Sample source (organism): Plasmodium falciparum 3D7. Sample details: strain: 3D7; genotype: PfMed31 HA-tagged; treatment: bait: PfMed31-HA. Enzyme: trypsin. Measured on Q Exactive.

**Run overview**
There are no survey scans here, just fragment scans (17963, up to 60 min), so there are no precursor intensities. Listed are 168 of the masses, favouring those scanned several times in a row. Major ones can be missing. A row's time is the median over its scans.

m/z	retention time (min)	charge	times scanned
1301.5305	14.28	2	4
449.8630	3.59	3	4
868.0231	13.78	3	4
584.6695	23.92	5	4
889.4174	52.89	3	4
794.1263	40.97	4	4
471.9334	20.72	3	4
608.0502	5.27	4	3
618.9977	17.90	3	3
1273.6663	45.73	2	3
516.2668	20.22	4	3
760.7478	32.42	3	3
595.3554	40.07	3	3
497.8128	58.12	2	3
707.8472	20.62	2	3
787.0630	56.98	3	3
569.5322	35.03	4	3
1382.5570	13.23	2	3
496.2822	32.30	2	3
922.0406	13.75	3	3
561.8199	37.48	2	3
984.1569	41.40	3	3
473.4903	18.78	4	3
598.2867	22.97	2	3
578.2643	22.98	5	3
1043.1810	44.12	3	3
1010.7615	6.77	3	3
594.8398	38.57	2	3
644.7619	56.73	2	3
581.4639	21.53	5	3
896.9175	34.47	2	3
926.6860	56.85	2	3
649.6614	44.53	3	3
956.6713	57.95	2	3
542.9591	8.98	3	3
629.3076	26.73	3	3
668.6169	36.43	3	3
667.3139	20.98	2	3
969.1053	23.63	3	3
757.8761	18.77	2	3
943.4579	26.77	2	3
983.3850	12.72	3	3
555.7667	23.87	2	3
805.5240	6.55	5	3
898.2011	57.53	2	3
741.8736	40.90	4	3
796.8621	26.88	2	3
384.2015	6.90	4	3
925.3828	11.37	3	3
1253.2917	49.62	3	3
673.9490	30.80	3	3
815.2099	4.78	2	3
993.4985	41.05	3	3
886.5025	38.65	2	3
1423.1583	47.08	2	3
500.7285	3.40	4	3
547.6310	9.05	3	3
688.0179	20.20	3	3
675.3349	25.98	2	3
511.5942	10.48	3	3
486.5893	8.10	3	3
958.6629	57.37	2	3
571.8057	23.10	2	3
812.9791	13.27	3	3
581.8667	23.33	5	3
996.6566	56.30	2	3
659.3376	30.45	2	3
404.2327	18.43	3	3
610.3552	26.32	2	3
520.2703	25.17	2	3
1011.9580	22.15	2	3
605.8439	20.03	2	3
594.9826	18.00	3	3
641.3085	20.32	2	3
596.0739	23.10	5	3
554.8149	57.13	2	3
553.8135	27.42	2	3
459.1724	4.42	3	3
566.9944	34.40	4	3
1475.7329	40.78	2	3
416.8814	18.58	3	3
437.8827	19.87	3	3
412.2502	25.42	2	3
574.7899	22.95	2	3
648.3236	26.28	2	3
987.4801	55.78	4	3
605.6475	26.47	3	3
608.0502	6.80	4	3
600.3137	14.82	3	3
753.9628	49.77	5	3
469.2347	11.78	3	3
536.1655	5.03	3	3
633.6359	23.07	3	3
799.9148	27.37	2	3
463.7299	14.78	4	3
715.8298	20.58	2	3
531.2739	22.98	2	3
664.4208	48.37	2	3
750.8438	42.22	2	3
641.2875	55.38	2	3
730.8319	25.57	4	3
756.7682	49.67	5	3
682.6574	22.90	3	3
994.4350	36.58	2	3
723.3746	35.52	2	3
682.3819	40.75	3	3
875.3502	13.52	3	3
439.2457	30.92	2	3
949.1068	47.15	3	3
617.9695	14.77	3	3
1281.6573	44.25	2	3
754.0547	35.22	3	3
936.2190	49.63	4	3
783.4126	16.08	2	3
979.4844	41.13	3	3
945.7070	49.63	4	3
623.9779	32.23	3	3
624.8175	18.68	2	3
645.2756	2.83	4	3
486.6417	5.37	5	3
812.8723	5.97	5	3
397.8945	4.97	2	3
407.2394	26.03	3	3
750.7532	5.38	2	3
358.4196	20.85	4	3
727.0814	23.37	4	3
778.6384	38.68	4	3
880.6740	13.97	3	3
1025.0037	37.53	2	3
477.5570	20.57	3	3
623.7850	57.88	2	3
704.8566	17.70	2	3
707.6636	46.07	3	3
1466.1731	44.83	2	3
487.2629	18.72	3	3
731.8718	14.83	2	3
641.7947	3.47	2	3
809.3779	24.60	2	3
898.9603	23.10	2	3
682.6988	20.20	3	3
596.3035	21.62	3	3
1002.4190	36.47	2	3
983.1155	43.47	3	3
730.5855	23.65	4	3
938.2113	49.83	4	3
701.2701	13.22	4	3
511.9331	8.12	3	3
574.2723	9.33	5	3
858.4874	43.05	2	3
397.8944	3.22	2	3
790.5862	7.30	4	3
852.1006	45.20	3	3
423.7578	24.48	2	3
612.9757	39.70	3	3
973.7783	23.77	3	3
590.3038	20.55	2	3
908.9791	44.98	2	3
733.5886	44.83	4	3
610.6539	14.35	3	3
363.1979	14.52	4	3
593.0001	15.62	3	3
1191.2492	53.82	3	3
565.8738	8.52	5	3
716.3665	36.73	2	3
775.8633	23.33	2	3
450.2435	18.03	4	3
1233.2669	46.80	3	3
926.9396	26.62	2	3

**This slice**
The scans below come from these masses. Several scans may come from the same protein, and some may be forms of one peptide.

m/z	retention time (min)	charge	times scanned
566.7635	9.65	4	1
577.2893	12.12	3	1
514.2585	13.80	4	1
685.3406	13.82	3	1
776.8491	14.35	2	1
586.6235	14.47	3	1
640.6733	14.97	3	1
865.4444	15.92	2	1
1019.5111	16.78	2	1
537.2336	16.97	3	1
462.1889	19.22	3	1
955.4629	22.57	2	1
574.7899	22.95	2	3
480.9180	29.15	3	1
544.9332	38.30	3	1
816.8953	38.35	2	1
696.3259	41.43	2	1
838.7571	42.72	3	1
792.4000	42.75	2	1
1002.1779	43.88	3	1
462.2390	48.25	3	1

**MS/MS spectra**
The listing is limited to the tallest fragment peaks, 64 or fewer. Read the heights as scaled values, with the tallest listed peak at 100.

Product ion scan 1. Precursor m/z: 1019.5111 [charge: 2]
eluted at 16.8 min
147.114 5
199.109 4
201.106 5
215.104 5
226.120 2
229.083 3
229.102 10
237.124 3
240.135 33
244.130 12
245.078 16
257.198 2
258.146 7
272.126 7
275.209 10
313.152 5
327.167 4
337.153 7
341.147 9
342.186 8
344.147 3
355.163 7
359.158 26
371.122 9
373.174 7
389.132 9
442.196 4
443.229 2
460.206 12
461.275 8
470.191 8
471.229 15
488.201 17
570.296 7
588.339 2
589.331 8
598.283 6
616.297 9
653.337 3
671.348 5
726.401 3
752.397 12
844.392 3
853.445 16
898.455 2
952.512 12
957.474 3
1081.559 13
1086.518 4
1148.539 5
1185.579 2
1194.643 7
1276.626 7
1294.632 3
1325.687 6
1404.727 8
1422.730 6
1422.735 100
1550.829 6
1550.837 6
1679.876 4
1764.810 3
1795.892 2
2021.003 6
Labelled peaks:
147.11: y1 +K
275.21: y2 +K
461.28: y4 +GE
589.33: y5 +Q
752.40: y6 +Y
853.45: y7 +T
952.51: y8 +V
1081.56: y9 +E
1194.64: y10 +I
1325.69: y11 +M
1422.73: y12 +P
1550.83: y13 +K
1679.88: y14 +E
244.13: b3 +SGV
359.16: b4 +D
488.20: b5 +E
616.30: b6 +K
844.39: b8 +PM
957.47: b9 +I
1086.52: b10 +E
1185.58: b11 +V
257.20: y2-18
1404.73: y12-18
226.12: b3-18
341.15: b4-18
470.19: b5-18
598.28: b6-18
460.21: a5
272.13: int GVD
342.19: int PMI
344.15: int VDE
355.16: int DEK-18
373.17: int DEK
443.23: int QGEK
471.23: int PMIE
570.30: int PMIEV
671.35: int PMIEVT
Suggested sequence: SGVDEKPMIEVTYQGEKK
Confidence in the match: 0.99
Not ruled out: none

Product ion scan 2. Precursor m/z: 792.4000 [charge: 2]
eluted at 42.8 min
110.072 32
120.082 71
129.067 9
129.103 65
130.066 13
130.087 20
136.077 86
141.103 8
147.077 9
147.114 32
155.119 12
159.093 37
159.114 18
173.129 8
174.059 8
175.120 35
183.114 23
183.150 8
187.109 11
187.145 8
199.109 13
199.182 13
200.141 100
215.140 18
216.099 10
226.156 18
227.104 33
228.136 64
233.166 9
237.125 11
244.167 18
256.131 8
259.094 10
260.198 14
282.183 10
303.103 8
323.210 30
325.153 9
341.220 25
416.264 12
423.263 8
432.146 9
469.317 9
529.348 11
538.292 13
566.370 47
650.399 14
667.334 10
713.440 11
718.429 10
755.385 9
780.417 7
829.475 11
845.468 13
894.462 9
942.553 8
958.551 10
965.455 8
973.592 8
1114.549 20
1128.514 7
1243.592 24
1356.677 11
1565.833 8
Labelled peaks:
147.11: y1 +K
260.20: y2 +I
423.26: y3 +Y
538.29: y4 +D
667.33: y5 +E
780.42: y6 +L
894.46: y7 +N
1114.55: y9 +GY
1243.59: y10 +E
1356.68: y11 +I
228.14: b2 +NL
341.22: b3 +I
129.10: y1-18
130.09: y1-17
323.21: b3-18
200.14: a2
136.08: imm Y
Suggested sequence: NLIEGYNLEDYIK
Confidence in the match: 0.99
Not ruled out: none

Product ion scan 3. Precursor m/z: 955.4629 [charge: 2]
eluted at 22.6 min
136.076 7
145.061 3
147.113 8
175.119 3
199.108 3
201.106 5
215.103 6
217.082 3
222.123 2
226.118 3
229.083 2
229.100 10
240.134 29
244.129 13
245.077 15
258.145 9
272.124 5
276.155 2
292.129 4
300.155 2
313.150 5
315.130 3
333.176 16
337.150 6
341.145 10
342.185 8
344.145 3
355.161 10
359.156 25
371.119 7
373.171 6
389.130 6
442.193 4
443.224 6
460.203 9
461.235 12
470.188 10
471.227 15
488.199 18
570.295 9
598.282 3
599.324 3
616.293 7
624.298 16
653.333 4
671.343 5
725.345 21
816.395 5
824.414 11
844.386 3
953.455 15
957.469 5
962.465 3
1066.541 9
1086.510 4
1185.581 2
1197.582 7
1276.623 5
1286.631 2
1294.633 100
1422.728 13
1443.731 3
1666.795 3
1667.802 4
Relative to scan 1, the neutral mass is about 128.10 Da lighter. The peaks in common include scan 1's b4, b5, b6, b8, b9, b10, b11 and y1. Shifted by that mass: that scan's y4 to 333.18 (y3 here), y5 to 461.24 (y4 here), y6 to 624.30 (y5 here), y7 to 725.35 (y6 here), y8 to 824.41 (y7 here).
Labelled peaks:
147.11: y1 +K
276.16: y2 +E
333.18: y3 +G
461.24: y4 +Q
624.30: y5 +Y
725.35: y6 +T
824.41: y7 +V
953.46: y8 +E
1066.54: y9 +I
1197.58: y10 +M
1294.63: y11 +P
1422.73: y12 +K
1666.80: y14 +DE
145.06: b2 +SG
244.13: b3 +V
359.16: b4 +D
488.20: b5 +E
616.29: b6 +K
844.39: b8 +PM
957.47: b9 +I
1086.51: b10 +E
1185.58: b11 +V
1286.63: b12 +T
258.15: y2-18
443.22: y4-18
1276.62: y11-18
226.12: b3-18
341.15: b4-18
470.19: b5-18
598.28: b6-18
460.20: a5
816.40: a8
201.11: int PM-28
215.10: int VD
217.08: int DE-28
229.10: int PM
245.08: int DE
272.12: int GVD
292.13: int YQ
315.13: int QGE
342.19: int PMI
344.15: int VDE
355.16: int DEK-18
373.17: int DEK
471.23: int PMIE
570.30: int PMIEV
671.34: int PMIEVT
136.08: imm Y
1667.80: y14 isotope
Suggested sequence: SGVDEKPMIEVTYQGEK
Confidence in the match: 0.99
Not ruled out: none

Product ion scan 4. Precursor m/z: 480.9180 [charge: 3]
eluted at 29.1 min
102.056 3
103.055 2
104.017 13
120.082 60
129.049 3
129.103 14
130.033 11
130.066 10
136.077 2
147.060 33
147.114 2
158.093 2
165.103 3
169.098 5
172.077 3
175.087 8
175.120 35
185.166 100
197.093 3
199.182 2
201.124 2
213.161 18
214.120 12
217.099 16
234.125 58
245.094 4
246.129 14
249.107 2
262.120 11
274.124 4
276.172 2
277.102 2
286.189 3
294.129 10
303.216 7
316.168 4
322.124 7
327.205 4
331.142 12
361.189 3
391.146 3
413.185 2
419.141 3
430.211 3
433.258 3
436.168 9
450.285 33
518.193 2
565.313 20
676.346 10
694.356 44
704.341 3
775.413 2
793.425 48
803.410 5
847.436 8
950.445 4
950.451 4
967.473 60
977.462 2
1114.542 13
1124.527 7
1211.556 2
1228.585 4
Labelled peaks:
175.12: y1 +R
303.22: y2 +K
450.29: y3 +F
565.31: y4 +D
694.36: y5 +E
793.43: y6 +V
967.47: y7 +C[Propionamide]
1114.54: y8 +F
1228.59: y9 +N
213.16: b2 +LV
327.21: b3 +N
158.09: y1-17
286.19: y2-17
433.26: y3-17
676.35: y5-18
775.41: y6-18
950.45: y7-17
1211.56: y9-17
185.17: a2
214.12: int VN
234.13: int NF-28
246.13: int C[Propionamide]V-28
262.12: int NF
274.12: int C[Propionamide]V
276.17: int FK
294.13: int FC[Propionamide]-28
322.12: int FC[Propionamide]
361.19: int VNF
436.17: int NFC[Propionamide]
518.19: int C[Propionamide]VED
102.06: imm E
120.08: imm F
Suggested sequence: LVNFC[Propionamide]VEDFKR
Confidence in the match: 0.90
Not ruled out: none

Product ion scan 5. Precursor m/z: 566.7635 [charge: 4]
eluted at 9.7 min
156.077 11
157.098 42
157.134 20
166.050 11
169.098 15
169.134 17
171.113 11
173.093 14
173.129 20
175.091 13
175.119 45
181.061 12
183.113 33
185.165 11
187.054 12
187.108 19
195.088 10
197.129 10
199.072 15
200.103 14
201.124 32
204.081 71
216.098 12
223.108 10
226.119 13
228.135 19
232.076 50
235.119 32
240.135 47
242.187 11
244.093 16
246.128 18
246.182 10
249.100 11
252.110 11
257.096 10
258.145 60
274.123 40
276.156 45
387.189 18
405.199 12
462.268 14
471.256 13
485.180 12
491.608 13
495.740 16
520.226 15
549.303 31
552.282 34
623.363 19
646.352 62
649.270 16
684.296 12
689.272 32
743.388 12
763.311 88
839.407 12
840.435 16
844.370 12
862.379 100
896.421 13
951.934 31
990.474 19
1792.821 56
Labelled peaks:
276.16: y2 +EK
405.20: y3 +E
520.23: y4 +D
649.27: y5 +E
763.31: y6 +N
862.38: y7 +V
990.47: y8 +K
495.74: y8^2+
552.28: y9^2+ +L
896.42: y15^2+
274.12: b2 +LC[Carbamidomethyl]
258.15: y2-18
387.19: y3-18
844.37: y7-18
951.93: y16-17^2+
246.13: a2
471.26: int KNDL
Suggested sequence: LC[Carbamidomethyl]AQDSEKNDLKVNEDEEK
Confidence in the match: 0.99
Not ruled out: none
Likely interfering peptide: GVAM[Oxidation]NPVEHPHGGGNHQHIGHPSTVSR, charge 5, m/z 565.87; its peaks: b2 157.10, y1 175.12, b3 228.14, y4 462.27, y5 549.30, y6 646.35, y8 840.44

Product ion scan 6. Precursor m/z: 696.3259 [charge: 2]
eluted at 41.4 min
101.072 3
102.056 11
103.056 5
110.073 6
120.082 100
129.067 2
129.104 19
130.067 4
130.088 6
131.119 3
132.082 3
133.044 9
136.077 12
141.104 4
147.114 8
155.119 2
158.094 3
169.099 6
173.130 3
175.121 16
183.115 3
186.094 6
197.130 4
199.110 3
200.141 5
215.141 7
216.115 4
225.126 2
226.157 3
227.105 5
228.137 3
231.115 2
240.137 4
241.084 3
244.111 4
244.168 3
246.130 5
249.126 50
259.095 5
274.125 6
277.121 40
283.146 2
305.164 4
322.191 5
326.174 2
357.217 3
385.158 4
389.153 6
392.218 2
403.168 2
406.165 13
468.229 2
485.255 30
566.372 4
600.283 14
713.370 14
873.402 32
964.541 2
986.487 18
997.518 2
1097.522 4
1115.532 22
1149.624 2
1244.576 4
Labelled peaks:
175.12: y1 +R
322.19: y2 +F
485.26: y3 +Y
600.28: y4 +D
713.37: y5 +I
873.40: y6 +C[Carbamidomethyl]
986.49: y7 +L
1115.53: y8 +E
1244.58: y9 +E
277.12: b2 +FE
406.17: b3 +E
158.09: y1-17
305.16: y2-17
468.23: y3-17
1097.52: y8-18
249.13: a2
241.08: int EE-18
246.13: int LC[Carbamidomethyl]-28
259.10: int EE
274.13: int LC[Carbamidomethyl]
385.16: int ELC[Carbamidomethyl]-18
389.15: int C[Carbamidomethyl]ID
403.17: int ELC[Carbamidomethyl]
102.06: imm E
120.08: imm F
133.04: imm C(cam)
136.08: imm Y
Suggested sequence: FEELC[Carbamidomethyl]IDYFR
Confidence in the match: 0.90
Not ruled out: none

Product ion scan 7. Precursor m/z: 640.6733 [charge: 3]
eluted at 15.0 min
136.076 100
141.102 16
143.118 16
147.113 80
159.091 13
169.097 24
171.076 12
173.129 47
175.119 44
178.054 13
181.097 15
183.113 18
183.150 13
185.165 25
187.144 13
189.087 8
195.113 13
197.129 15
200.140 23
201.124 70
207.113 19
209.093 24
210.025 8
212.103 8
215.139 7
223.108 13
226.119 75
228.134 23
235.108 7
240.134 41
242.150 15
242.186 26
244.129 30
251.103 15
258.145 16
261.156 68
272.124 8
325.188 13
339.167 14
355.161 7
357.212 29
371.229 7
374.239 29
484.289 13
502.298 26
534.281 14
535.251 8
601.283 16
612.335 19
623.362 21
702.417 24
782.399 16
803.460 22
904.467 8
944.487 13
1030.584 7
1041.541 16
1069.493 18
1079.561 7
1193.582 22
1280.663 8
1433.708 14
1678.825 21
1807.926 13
Labelled peaks: -
Suggested sequence: not identified

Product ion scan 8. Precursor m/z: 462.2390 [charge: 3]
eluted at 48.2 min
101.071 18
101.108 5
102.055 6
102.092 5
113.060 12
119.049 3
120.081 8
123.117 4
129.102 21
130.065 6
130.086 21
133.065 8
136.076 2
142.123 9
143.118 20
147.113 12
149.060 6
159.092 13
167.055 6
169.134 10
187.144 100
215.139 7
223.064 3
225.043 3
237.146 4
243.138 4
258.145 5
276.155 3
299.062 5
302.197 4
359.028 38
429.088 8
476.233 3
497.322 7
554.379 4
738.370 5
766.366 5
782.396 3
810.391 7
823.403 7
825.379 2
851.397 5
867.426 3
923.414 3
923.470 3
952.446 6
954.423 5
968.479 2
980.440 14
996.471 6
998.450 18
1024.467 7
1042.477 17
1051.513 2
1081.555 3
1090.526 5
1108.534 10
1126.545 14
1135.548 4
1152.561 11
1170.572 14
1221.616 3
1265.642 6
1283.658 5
Labelled peaks:
147.11: y1 +K
276.16: y2 +E
968.48: y7
1170.57: y9 +TT
1283.66: y10 +I
215.14: b2 +TI
810.39: b7
996.47: b8 +W
129.10: y1-18
130.09: y1-17
258.15: y2-18
476.23: y7-17^2+
1051.51: y8-18
1152.56: y9-18
1265.64: y10-18
187.14: a2
782.40: a7
101.11: imm K
102.06: imm E
159.09: imm W
Suggested sequence: TITTILEWLEK + a calcium ion in place of two protons (+37.947 Da) (site open)
Confidence in the match: 0.90
Not ruled out: none

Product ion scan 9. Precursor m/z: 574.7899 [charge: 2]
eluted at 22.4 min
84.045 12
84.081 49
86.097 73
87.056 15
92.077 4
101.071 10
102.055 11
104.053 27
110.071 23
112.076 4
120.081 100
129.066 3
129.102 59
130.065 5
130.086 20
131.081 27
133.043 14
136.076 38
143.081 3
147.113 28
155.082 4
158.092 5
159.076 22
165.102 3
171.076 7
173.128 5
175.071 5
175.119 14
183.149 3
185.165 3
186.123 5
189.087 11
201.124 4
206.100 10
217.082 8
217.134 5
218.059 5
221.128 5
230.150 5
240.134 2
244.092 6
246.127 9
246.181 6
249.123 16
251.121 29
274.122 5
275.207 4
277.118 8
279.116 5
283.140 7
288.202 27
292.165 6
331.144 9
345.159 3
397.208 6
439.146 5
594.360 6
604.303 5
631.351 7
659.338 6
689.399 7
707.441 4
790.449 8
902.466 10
Labelled peaks:
147.11: y1 +K
397.21: y3 +SY
659.34: y5 +YV
277.12: b2 +FE
129.10: y1-18
130.09: y1-17
292.17: y2-18
249.12: a2
84.05: imm E-18
84.08: imm K-17
87.06: imm N
102.06: imm E
120.08: imm F
136.08: imm Y
Suggested sequence: FENVYVSYK
Confidence in the match: 0.90
Not ruled out: none

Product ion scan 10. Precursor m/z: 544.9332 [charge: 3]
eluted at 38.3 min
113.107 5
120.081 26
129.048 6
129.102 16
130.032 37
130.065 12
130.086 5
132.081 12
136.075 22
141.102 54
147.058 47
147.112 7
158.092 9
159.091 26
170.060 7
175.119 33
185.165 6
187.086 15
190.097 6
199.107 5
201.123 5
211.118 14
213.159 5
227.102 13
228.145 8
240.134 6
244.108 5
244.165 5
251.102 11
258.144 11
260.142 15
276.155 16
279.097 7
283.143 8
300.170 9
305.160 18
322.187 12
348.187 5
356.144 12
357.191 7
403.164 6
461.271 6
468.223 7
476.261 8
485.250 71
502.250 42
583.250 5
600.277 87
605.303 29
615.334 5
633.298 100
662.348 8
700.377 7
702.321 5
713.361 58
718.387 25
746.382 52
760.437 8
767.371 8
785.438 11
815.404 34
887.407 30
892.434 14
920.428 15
Compared with scan 6, this peptide measures about 241.14 Da heavier. Shared peaks include scan 6's y1, y2, y3, y4 and y5.
Labelled peaks:
175.12: y1 +R
322.19: y2 +F
485.25: y3 +Y
600.28: y4 +D
713.36: y5 +I
887.41: y6 +C[Propionamide]
228.15: b2 +AR
633.30: b5 +FEE
746.38: b6 +L
920.43: b7 +C[Propionamide]
158.09: y1-17
305.16: y2-17
468.22: y3-17
583.25: y4-17
211.12: b2-17
605.30: a5
718.39: a6
892.43: a7
251.10: int DY-28
279.10: int DY
403.16: int C[Propionamide]ID
120.08: imm F
136.08: imm Y
Suggested sequence: ARFEELC[Propionamide]IDYFR
Confidence in the match: 0.90
Not ruled out: none

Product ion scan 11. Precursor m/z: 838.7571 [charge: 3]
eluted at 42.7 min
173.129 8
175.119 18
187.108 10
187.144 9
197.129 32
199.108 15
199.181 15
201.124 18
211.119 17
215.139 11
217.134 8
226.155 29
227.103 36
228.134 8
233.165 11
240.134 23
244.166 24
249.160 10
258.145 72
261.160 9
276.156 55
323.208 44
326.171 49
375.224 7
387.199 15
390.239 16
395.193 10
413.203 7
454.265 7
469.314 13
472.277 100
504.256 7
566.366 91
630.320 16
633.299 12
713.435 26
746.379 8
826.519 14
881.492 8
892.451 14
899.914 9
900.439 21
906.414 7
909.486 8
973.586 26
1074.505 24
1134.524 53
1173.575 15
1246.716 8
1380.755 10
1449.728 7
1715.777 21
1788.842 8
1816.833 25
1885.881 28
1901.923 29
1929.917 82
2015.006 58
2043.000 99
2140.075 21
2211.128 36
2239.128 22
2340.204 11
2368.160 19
Labelled peaks:
276.16: y2 +EK
375.22: y3 +V
472.28: y4 +P
1380.76: y11
504.26: b4
633.30: b5 +E
746.38: b6 +L
906.41: b7 +C[Carbamidomethyl]
1134.52: b9 +ID
1715.78: b13
1816.83: b14 +T
1929.92: b15 +L
2043.00: b16 +I
2239.13: b18 +PV
2368.16: b19 +E
258.15: y2-18
454.27: y4-18
211.12: b2-17
899.91: b14-18^2+
1788.84: a14
1901.92: a15
2015.01: a16
2211.13: a18
187.14: int TL-28
197.13: int PV
215.14: int TL
326.17: int PVE
Suggested sequence: ARFEELC[Carbamidomethyl]IDYFRDTLIPVEK
Confidence in the match: 0.99
Not ruled out: none

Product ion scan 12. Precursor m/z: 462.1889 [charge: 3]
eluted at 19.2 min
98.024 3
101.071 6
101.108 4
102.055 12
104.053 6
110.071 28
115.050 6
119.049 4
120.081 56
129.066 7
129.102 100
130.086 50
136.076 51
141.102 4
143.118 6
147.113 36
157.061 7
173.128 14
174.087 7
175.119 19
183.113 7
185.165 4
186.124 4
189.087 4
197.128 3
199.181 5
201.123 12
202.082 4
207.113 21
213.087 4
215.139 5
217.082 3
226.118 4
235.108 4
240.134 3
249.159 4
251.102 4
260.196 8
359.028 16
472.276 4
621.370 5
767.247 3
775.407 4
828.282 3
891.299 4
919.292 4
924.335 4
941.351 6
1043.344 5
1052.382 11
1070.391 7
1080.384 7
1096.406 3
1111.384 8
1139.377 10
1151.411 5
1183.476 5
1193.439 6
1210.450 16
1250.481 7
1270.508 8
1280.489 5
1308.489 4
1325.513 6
Labelled peaks:
147.11: y1 +K
1070.39: y8
1183.48: y9 +L
1270.51: y10 +S
202.08: b2 +NS
919.29: b7
1139.38: b9 +YG
129.10: y1-18
130.09: y1-17
1052.38: y8-18
174.09: a2
891.30: a7
1111.38: a9
101.11: imm K
136.08: imm Y
Suggested sequence: NSLENYC[Carbamidomethyl]YGVK plus a calcium ion in place of two protons (+37.947 Da), site not determined
Confidence in the match: 0.90
Not ruled out: none

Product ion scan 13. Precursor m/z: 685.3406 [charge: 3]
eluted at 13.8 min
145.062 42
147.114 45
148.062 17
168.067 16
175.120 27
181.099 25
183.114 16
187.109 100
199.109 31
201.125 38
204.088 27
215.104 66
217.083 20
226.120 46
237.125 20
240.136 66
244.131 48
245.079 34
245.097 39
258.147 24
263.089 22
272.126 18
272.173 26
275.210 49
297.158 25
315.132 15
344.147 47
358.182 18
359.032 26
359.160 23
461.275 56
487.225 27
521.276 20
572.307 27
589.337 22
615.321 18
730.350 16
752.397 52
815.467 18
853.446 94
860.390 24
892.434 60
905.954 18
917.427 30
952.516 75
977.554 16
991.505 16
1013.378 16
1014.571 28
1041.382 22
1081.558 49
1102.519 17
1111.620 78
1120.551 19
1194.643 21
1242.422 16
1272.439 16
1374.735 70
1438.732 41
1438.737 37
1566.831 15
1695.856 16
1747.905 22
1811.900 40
Against scan 1, this peptide measures about 15.99 Da heavier. The peaks in common include scan 1's y2, y4, y5, y6, y7, y8, y9 and y10. Shifted by that mass: that scan's b8 to 860.39, b10 to 1102.52, y12 to 1438.73, y13 to 1566.83.
Labelled peaks:
147.11: y1 +K
275.21: y2 +K
461.28: y4 +GE
589.34: y5 +Q
752.40: y6 +Y
853.45: y7 +T
952.52: y8 +V
1081.56: y9 +E
1194.64: y10 +I
1438.73: y12 +PM[Oxidation]
1566.83: y13 +K
905.95: y15^2+ +DE
145.06: b2 +SG
244.13: b3 +V
359.16: b4 +D
860.39: b8
1102.52: b10 +IE
572.31: y5-17
1374.74: y12-64
226.12: b3-18
272.13: int GVD
315.13: int QGE
344.15: int VDE
358.18: int PM[Oxidation]I
487.23: int PM[Oxidation]IE
Suggested sequence: SGVDEKPM[Oxidation]IEVTYQGEKK
Confidence in the match: 0.98
Not ruled out: none

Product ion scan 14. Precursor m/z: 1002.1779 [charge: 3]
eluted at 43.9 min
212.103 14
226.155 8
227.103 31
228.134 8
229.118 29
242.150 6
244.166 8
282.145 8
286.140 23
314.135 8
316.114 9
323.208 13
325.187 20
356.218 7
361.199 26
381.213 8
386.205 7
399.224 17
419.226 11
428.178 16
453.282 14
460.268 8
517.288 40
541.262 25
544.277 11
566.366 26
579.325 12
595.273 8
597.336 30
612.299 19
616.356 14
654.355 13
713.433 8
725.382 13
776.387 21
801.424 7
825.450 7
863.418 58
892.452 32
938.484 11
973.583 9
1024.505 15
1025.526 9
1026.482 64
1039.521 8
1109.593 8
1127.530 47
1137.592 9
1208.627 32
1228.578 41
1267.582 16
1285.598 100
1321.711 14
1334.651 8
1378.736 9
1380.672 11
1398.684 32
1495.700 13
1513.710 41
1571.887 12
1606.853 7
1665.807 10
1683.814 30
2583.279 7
Labelled peaks:
361.20: y2 +WR
460.27: y3 +V
517.29: y4 +G
616.36: y5 +V
776.39: y6 +C[Carbamidomethyl]
863.42: y7 +S
1026.48: y8 +Y
1127.53: y9 +T
1228.58: y10 +T
1285.60: y11 +G
1398.68: y12 +L
1513.71: y13 +D
1683.81: y15 +GI
597.34: b6
1024.51: b10
1137.59: b11 +I
1208.63: b12 +A
1321.71: b13 +I
1378.74: b14 +G
1606.85: b16 +ID
1267.58: y11-18
1380.67: y12-18
1495.70: y13-18
1665.81: y15-18
1039.52: y19-17^2+
579.33: b6-18
892.45: b9-18
1109.59: a11
212.10: int PN
226.16: int KP
227.10: int PE
228.13: int NL
229.12: int ID
242.15: int AIG
286.14: int GID
314.14: int PES
325.19: int PNL
386.21: int SNIA
399.22: int IGID
428.18: int PESN
453.28: int KPNL
541.26: int PESNI
612.30: int PESNIA
Suggested sequence: GSKPNLPESNIAIGIDLGTTYSC[Carbamidomethyl]VGVWR
Confidence in the match: 0.99
Not ruled out: none

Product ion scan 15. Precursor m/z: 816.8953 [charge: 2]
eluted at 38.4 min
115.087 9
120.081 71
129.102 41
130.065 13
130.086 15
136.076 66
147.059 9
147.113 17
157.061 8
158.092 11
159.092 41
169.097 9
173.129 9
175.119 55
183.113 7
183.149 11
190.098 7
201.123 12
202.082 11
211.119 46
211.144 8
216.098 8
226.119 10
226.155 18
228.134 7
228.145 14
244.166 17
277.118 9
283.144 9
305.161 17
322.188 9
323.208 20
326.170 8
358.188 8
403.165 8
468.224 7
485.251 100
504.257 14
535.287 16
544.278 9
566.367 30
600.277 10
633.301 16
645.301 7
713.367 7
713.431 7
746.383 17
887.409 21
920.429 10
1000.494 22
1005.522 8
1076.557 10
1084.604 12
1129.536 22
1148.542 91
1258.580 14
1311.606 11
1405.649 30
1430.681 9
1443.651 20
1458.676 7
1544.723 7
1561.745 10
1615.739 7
The same neutral mass as scan 10, in a different charge state and at about the same time. The peaks in common include scan 10's b6, b7, y1, y2, y3, y4, y5 and y6.
Labelled peaks:
175.12: y1 +R
322.19: y2 +F
485.25: y3 +Y
600.28: y4 +D
713.37: y5 +I
887.41: y6 +C[Propionamide]
1000.49: y7 +L
1129.54: y8 +E
1258.58: y9 +E
1405.65: y10 +F
1561.75: y11 +R
228.15: b2 +AR
504.26: b4 +FE
633.30: b5 +E
746.38: b6 +L
920.43: b7 +C[Propionamide]
1148.54: b9 +ID
1311.61: b10 +Y
1458.68: b11 +F
158.09: y1-17
305.16: y2-17
468.22: y3-17
1544.72: y11-17
211.12: b2-17
358.19: b3-17
1430.68: a11
277.12: int FE
403.17: int C[Propionamide]ID
120.08: imm F
136.08: imm Y
Suggested sequence: ARFEELC[Propionamide]IDYFR
Confidence in the match: 0.90
Not ruled out: none

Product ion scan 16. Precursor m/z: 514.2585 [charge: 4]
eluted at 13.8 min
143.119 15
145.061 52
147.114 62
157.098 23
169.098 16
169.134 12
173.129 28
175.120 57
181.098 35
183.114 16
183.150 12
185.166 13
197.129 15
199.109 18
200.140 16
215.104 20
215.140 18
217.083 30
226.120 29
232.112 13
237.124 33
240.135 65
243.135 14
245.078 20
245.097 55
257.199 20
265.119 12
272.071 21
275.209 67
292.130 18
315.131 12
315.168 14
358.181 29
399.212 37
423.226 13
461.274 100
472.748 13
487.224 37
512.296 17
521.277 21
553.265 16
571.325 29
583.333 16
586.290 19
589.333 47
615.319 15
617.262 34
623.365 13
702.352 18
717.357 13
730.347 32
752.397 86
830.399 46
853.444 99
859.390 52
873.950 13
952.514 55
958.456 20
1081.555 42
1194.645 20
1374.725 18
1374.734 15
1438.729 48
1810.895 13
The same neutral mass as scan 13, in a different charge state and at about the same time. Recurring here: that scan's y4, y5, y6, y7, y8, y9, y10 and y12.
Labelled peaks:
147.11: y1 +K
275.21: y2 +K
461.27: y4 +GE
589.33: y5 +Q
752.40: y6 +Y
853.44: y7 +T
952.51: y8 +V
1081.56: y9 +E
1194.65: y10 +I
1438.73: y12 +PM[Oxidation]
1810.90: y15 +DEK
145.06: b2 +SG
257.20: y2-18
571.33: y5-18
1374.73: y12-64
226.12: b3-18
315.13: int QGE
315.17: int GEK
358.18: int PM[Oxidation]I
487.22: int PM[Oxidation]IE
586.29: int PM[Oxidation]IEV
Suggested sequence: SGVDEKPM[Oxidation]IEVTYQGEKK
Confidence in the match: 0.99
Not ruled out: none

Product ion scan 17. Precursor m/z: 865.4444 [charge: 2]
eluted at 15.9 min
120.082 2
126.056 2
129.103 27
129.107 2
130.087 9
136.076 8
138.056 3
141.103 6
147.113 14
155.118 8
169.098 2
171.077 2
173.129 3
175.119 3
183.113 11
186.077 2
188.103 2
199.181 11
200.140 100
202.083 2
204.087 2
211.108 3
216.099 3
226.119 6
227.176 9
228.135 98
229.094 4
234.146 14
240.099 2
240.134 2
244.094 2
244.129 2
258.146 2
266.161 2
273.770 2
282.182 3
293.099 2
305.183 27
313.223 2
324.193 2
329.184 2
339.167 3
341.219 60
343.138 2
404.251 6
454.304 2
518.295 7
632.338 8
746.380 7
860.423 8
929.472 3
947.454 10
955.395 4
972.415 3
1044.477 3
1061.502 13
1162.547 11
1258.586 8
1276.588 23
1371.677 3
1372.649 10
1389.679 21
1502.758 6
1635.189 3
Labelled peaks:
147.11: y1 +K
234.15: y2 +S
305.18: y3 +A
404.25: y4 +V
518.30: y5 +N
632.34: y6 +N
746.38: y7 +N
860.42: y8 +N
947.45: y9 +S
1061.50: y10 +N
1162.55: y11 +T
1276.59: y12 +N
1389.68: y13 +L
1502.76: y14 +I
228.14: b2 +NI
341.22: b3 +I
454.30: b4 +L
129.10: y1-18
130.09: y1-17
1044.48: y10-17
1258.59: y12-18
1371.68: y13-18
1372.65: y13-17
211.11: b2-17
324.19: b3-17
200.14: a2
313.22: a3
188.10: int NT-28
199.18: int II-28
202.08: int NS
216.10: int NT
227.18: int II
229.09: int NN
240.13: int VAS-18
258.15: int VAS
329.18: int LNT
343.14: int NNN
Suggested sequence: NIILNTNSNNNNVASK
Confidence in the match: 0.99
Not ruled out: none

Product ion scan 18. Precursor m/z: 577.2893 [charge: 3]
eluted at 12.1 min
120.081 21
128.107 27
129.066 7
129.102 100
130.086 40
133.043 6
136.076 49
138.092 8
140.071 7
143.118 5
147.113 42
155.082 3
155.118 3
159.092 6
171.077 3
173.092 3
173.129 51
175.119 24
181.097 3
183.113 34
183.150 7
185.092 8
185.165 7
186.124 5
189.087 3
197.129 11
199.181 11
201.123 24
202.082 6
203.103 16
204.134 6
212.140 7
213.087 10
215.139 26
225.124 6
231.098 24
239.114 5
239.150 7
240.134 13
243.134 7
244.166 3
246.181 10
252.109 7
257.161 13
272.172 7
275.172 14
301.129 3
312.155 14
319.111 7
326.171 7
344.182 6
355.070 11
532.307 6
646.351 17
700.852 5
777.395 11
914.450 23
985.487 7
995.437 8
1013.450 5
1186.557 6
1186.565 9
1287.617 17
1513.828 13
Labelled peaks:
147.11: y1 +K
275.17: y2 +Q
138.09: y2^2+
532.31: y5 +GSI
646.35: y6 +N
777.40: y7 +M
914.45: y8 +H
985.49: y9 +A
1186.57: y11 +SN
1287.62: y12 +T
700.85: y13^2+ +L
201.12: b2 +VT
129.10: y1-18
130.09: y1-17
257.16: y2-18
183.11: b2-18
312.16: b3-18
173.13: a2
326.17: int TEL-18
344.18: int TEL
Suggested sequence: VTELTSNAHMNGSIQK
Confidence in the match: 0.99
Not ruled out: none

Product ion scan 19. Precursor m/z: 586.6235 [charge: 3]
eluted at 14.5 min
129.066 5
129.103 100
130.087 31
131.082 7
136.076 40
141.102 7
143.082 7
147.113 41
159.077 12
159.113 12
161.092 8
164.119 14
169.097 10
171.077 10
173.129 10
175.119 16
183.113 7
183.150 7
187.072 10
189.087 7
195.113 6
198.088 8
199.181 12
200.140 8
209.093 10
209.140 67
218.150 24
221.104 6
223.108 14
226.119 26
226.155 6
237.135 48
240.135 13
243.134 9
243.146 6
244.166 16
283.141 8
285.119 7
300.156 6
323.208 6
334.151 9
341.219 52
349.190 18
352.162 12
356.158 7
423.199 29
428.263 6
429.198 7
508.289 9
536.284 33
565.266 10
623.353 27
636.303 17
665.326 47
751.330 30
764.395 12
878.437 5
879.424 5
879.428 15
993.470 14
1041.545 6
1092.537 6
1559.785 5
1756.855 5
Labelled peaks:
147.11: y1 +K
218.15: y2 +A
349.19: y3 +M
565.27: y5 +SE
636.30: y6 +A
751.33: y7 +D
879.42: y8 +K
993.47: y9 +N
1092.54: y10 +V
237.14: b2 +HV
352.16: b3 +D
423.20: b4 +A
536.28: b5 +L
665.33: b6 +E
764.40: b7 +V
878.44: b8 +N
129.10: y1-18
130.09: y1-17
200.14: y2-18
334.15: b3-18
209.14: a2
508.29: a5
1756.86: parent
131.08: int AS-28
159.08: int AS
187.07: int DA
243.13: int LE
243.15: int NK
300.16: int DAL
429.20: int DALE
Suggested sequence: HVDALEVNKDASEMAK isolated at M+1
Confidence in the match: 0.99
Not ruled out: none

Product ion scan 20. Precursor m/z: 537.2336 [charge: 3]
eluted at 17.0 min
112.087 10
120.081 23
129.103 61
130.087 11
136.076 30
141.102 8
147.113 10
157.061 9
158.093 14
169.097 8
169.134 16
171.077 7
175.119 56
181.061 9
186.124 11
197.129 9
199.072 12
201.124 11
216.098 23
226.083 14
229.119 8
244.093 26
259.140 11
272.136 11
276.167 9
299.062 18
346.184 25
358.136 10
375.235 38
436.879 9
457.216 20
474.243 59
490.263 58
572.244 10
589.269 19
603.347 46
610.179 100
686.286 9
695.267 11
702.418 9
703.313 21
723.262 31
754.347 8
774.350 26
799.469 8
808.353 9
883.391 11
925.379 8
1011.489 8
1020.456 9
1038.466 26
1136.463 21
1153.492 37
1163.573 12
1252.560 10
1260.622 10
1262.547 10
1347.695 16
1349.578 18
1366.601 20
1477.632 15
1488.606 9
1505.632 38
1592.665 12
Labelled peaks:
175.12: y1 +R
346.18: y3 +GN
474.24: y4 +Q
589.27: y5 +D
703.31: y6 +N
774.35: y7 +A
1153.49: y10 +D[Cation:Ca]II
1252.56: y11 +V
1366.60: y12 +N
244.09: b2 +NE
358.14: b3 +N
610.18: b5 +VD[Cation:Ca]
723.26: b6 +I
1136.46: b10
158.09: y1-17
272.14: y2-17
457.22: y4-17
572.24: y5-17
686.29: y6-17
1349.58: y12-17
1477.63: y13-18
226.08: b2-18
216.10: a2
695.27: a6
112.09: imm R-17
Suggested sequence: NENVDIIANDQGNR with a calcium ion in place of two protons (+37.947 Da) (unlocalised)
Confidence in the match: 0.90
Not ruled out: none

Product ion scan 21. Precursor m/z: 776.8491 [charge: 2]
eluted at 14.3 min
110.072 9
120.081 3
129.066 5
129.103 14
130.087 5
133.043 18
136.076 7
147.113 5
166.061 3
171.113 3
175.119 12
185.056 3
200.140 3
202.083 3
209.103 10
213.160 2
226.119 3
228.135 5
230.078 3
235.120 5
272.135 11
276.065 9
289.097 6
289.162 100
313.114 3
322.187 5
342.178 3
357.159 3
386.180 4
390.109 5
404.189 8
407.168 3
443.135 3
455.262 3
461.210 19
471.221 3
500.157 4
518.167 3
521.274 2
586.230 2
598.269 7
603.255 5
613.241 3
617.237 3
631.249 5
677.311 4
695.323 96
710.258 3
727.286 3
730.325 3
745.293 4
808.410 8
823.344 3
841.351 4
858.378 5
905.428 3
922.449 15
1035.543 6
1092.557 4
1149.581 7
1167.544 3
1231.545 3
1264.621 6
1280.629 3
Labelled peaks:
147.11: y1 +K
922.45: y8
1035.54: y9 +L
1149.58: y10 +N
1264.62: y11 +D
289.10: b2 +C[Carbamidomethyl]Q
518.17: b4 +DN
631.25: b5 +L
129.10: y1-18
130.09: y1-17
905.43: y8-17
500.16: b4-18
613.24: b5-18
133.04: a1
603.26: a5
120.08: imm F
Suggested sequence: C[Carbamidomethyl]QDNLLSEQFNGK
Confidence in the match: 0.65
Not ruled out: none of these, 0.35

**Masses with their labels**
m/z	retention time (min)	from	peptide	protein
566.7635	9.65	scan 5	LC[Carbamidomethyl]AQDSEKNDLKVNEDEEK	Uncharacterized protein (Q8IHP7)
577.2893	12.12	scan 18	VTELTSNAHMNGSIQK	PRE-binding protein (Q8IJS7)
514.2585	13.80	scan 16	SGVDEKPM[Oxidation]IEVTYQGEKK	Heat shock 70 kDa protein (P11144)
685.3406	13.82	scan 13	SGVDEKPM[Oxidation]IEVTYQGEKK	Heat shock 70 kDa protein (P11144)
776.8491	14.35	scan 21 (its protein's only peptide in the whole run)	C[Carbamidomethyl]QDNLLSEQFNGK (uncertain)	LCCL/lectin adhesive-like protein 1 (Q8IM24), if the peptide is right (rests on one peptide)
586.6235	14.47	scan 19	HVDALEVNKDASEMAK isolated at M+1	Uncharacterized protein (Q8IHP7)
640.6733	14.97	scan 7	unlabelled	-
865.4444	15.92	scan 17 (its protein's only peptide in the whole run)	NIILNTNSNNNNVASK	RNA-binding protein, putative (A0A144A153) (rests on one peptide)
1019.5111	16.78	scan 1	SGVDEKPMIEVTYQGEKK	Heat shock 70 kDa protein (P11144)
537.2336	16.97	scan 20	NENVDIIANDQGNR plus a calcium ion in place of two protons (+37.947 Da), site not determined	Heat shock 70 kDa protein (P11144)
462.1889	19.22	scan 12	NSLENYC[Carbamidomethyl]YGVK with a calcium ion in place of two protons (+37.947 Da) (unlocalised)	Heat shock 70 kDa protein (P11144)
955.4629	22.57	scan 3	SGVDEKPMIEVTYQGEK	Heat shock 70 kDa protein (P11144)
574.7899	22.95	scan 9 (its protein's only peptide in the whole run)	FENVYVSYK	Multidrug resistance-associated protein 1 (Q9U0N4) (rests on one peptide)
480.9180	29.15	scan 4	LVNFC[Propionamide]VEDFKR	Heat shock 70 kDa protein (P11144)
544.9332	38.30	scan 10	ARFEELC[Propionamide]IDYFR	Heat shock 70 kDa protein (P11144)
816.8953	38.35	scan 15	ARFEELC[Propionamide]IDYFR	Heat shock 70 kDa protein (P11144)
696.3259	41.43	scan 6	FEELC[Carbamidomethyl]IDYFR	Heat shock 70 kDa protein (P11144)
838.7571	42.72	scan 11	ARFEELC[Carbamidomethyl]IDYFRDTLIPVEK	Heat shock 70 kDa protein (P11144)
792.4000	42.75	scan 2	NLIEGYNLEDYIK	Uncharacterized protein (Q8IHP7)
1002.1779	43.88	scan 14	GSKPNLPESNIAIGIDLGTTYSC[Carbamidomethyl]VGVWR	Heat shock 70 kDa protein (P11144)
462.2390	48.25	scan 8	TITTILEWLEK with a calcium ion in place of two protons (+37.947 Da); the site is not settled	Heat shock 70 kDa protein (P11144)

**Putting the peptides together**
- Scans 1, 3, 4, 6, 8, 10, 11, 12, 13, 14, 15, 16 and 20: 10 peptides of Heat shock 70 kDa protein (P11144). These scans cover residues 6-47, 107-124, 249-259, 313-332, 553-563 and 586-596 of its 681 residues.
- Scans 2, 5 and 19: 3 peptides of Uncharacterized protein (PF3D7_1147300, Q8IHP7). These scans cover residues 334-352 and 740-768 of its 1361 residues.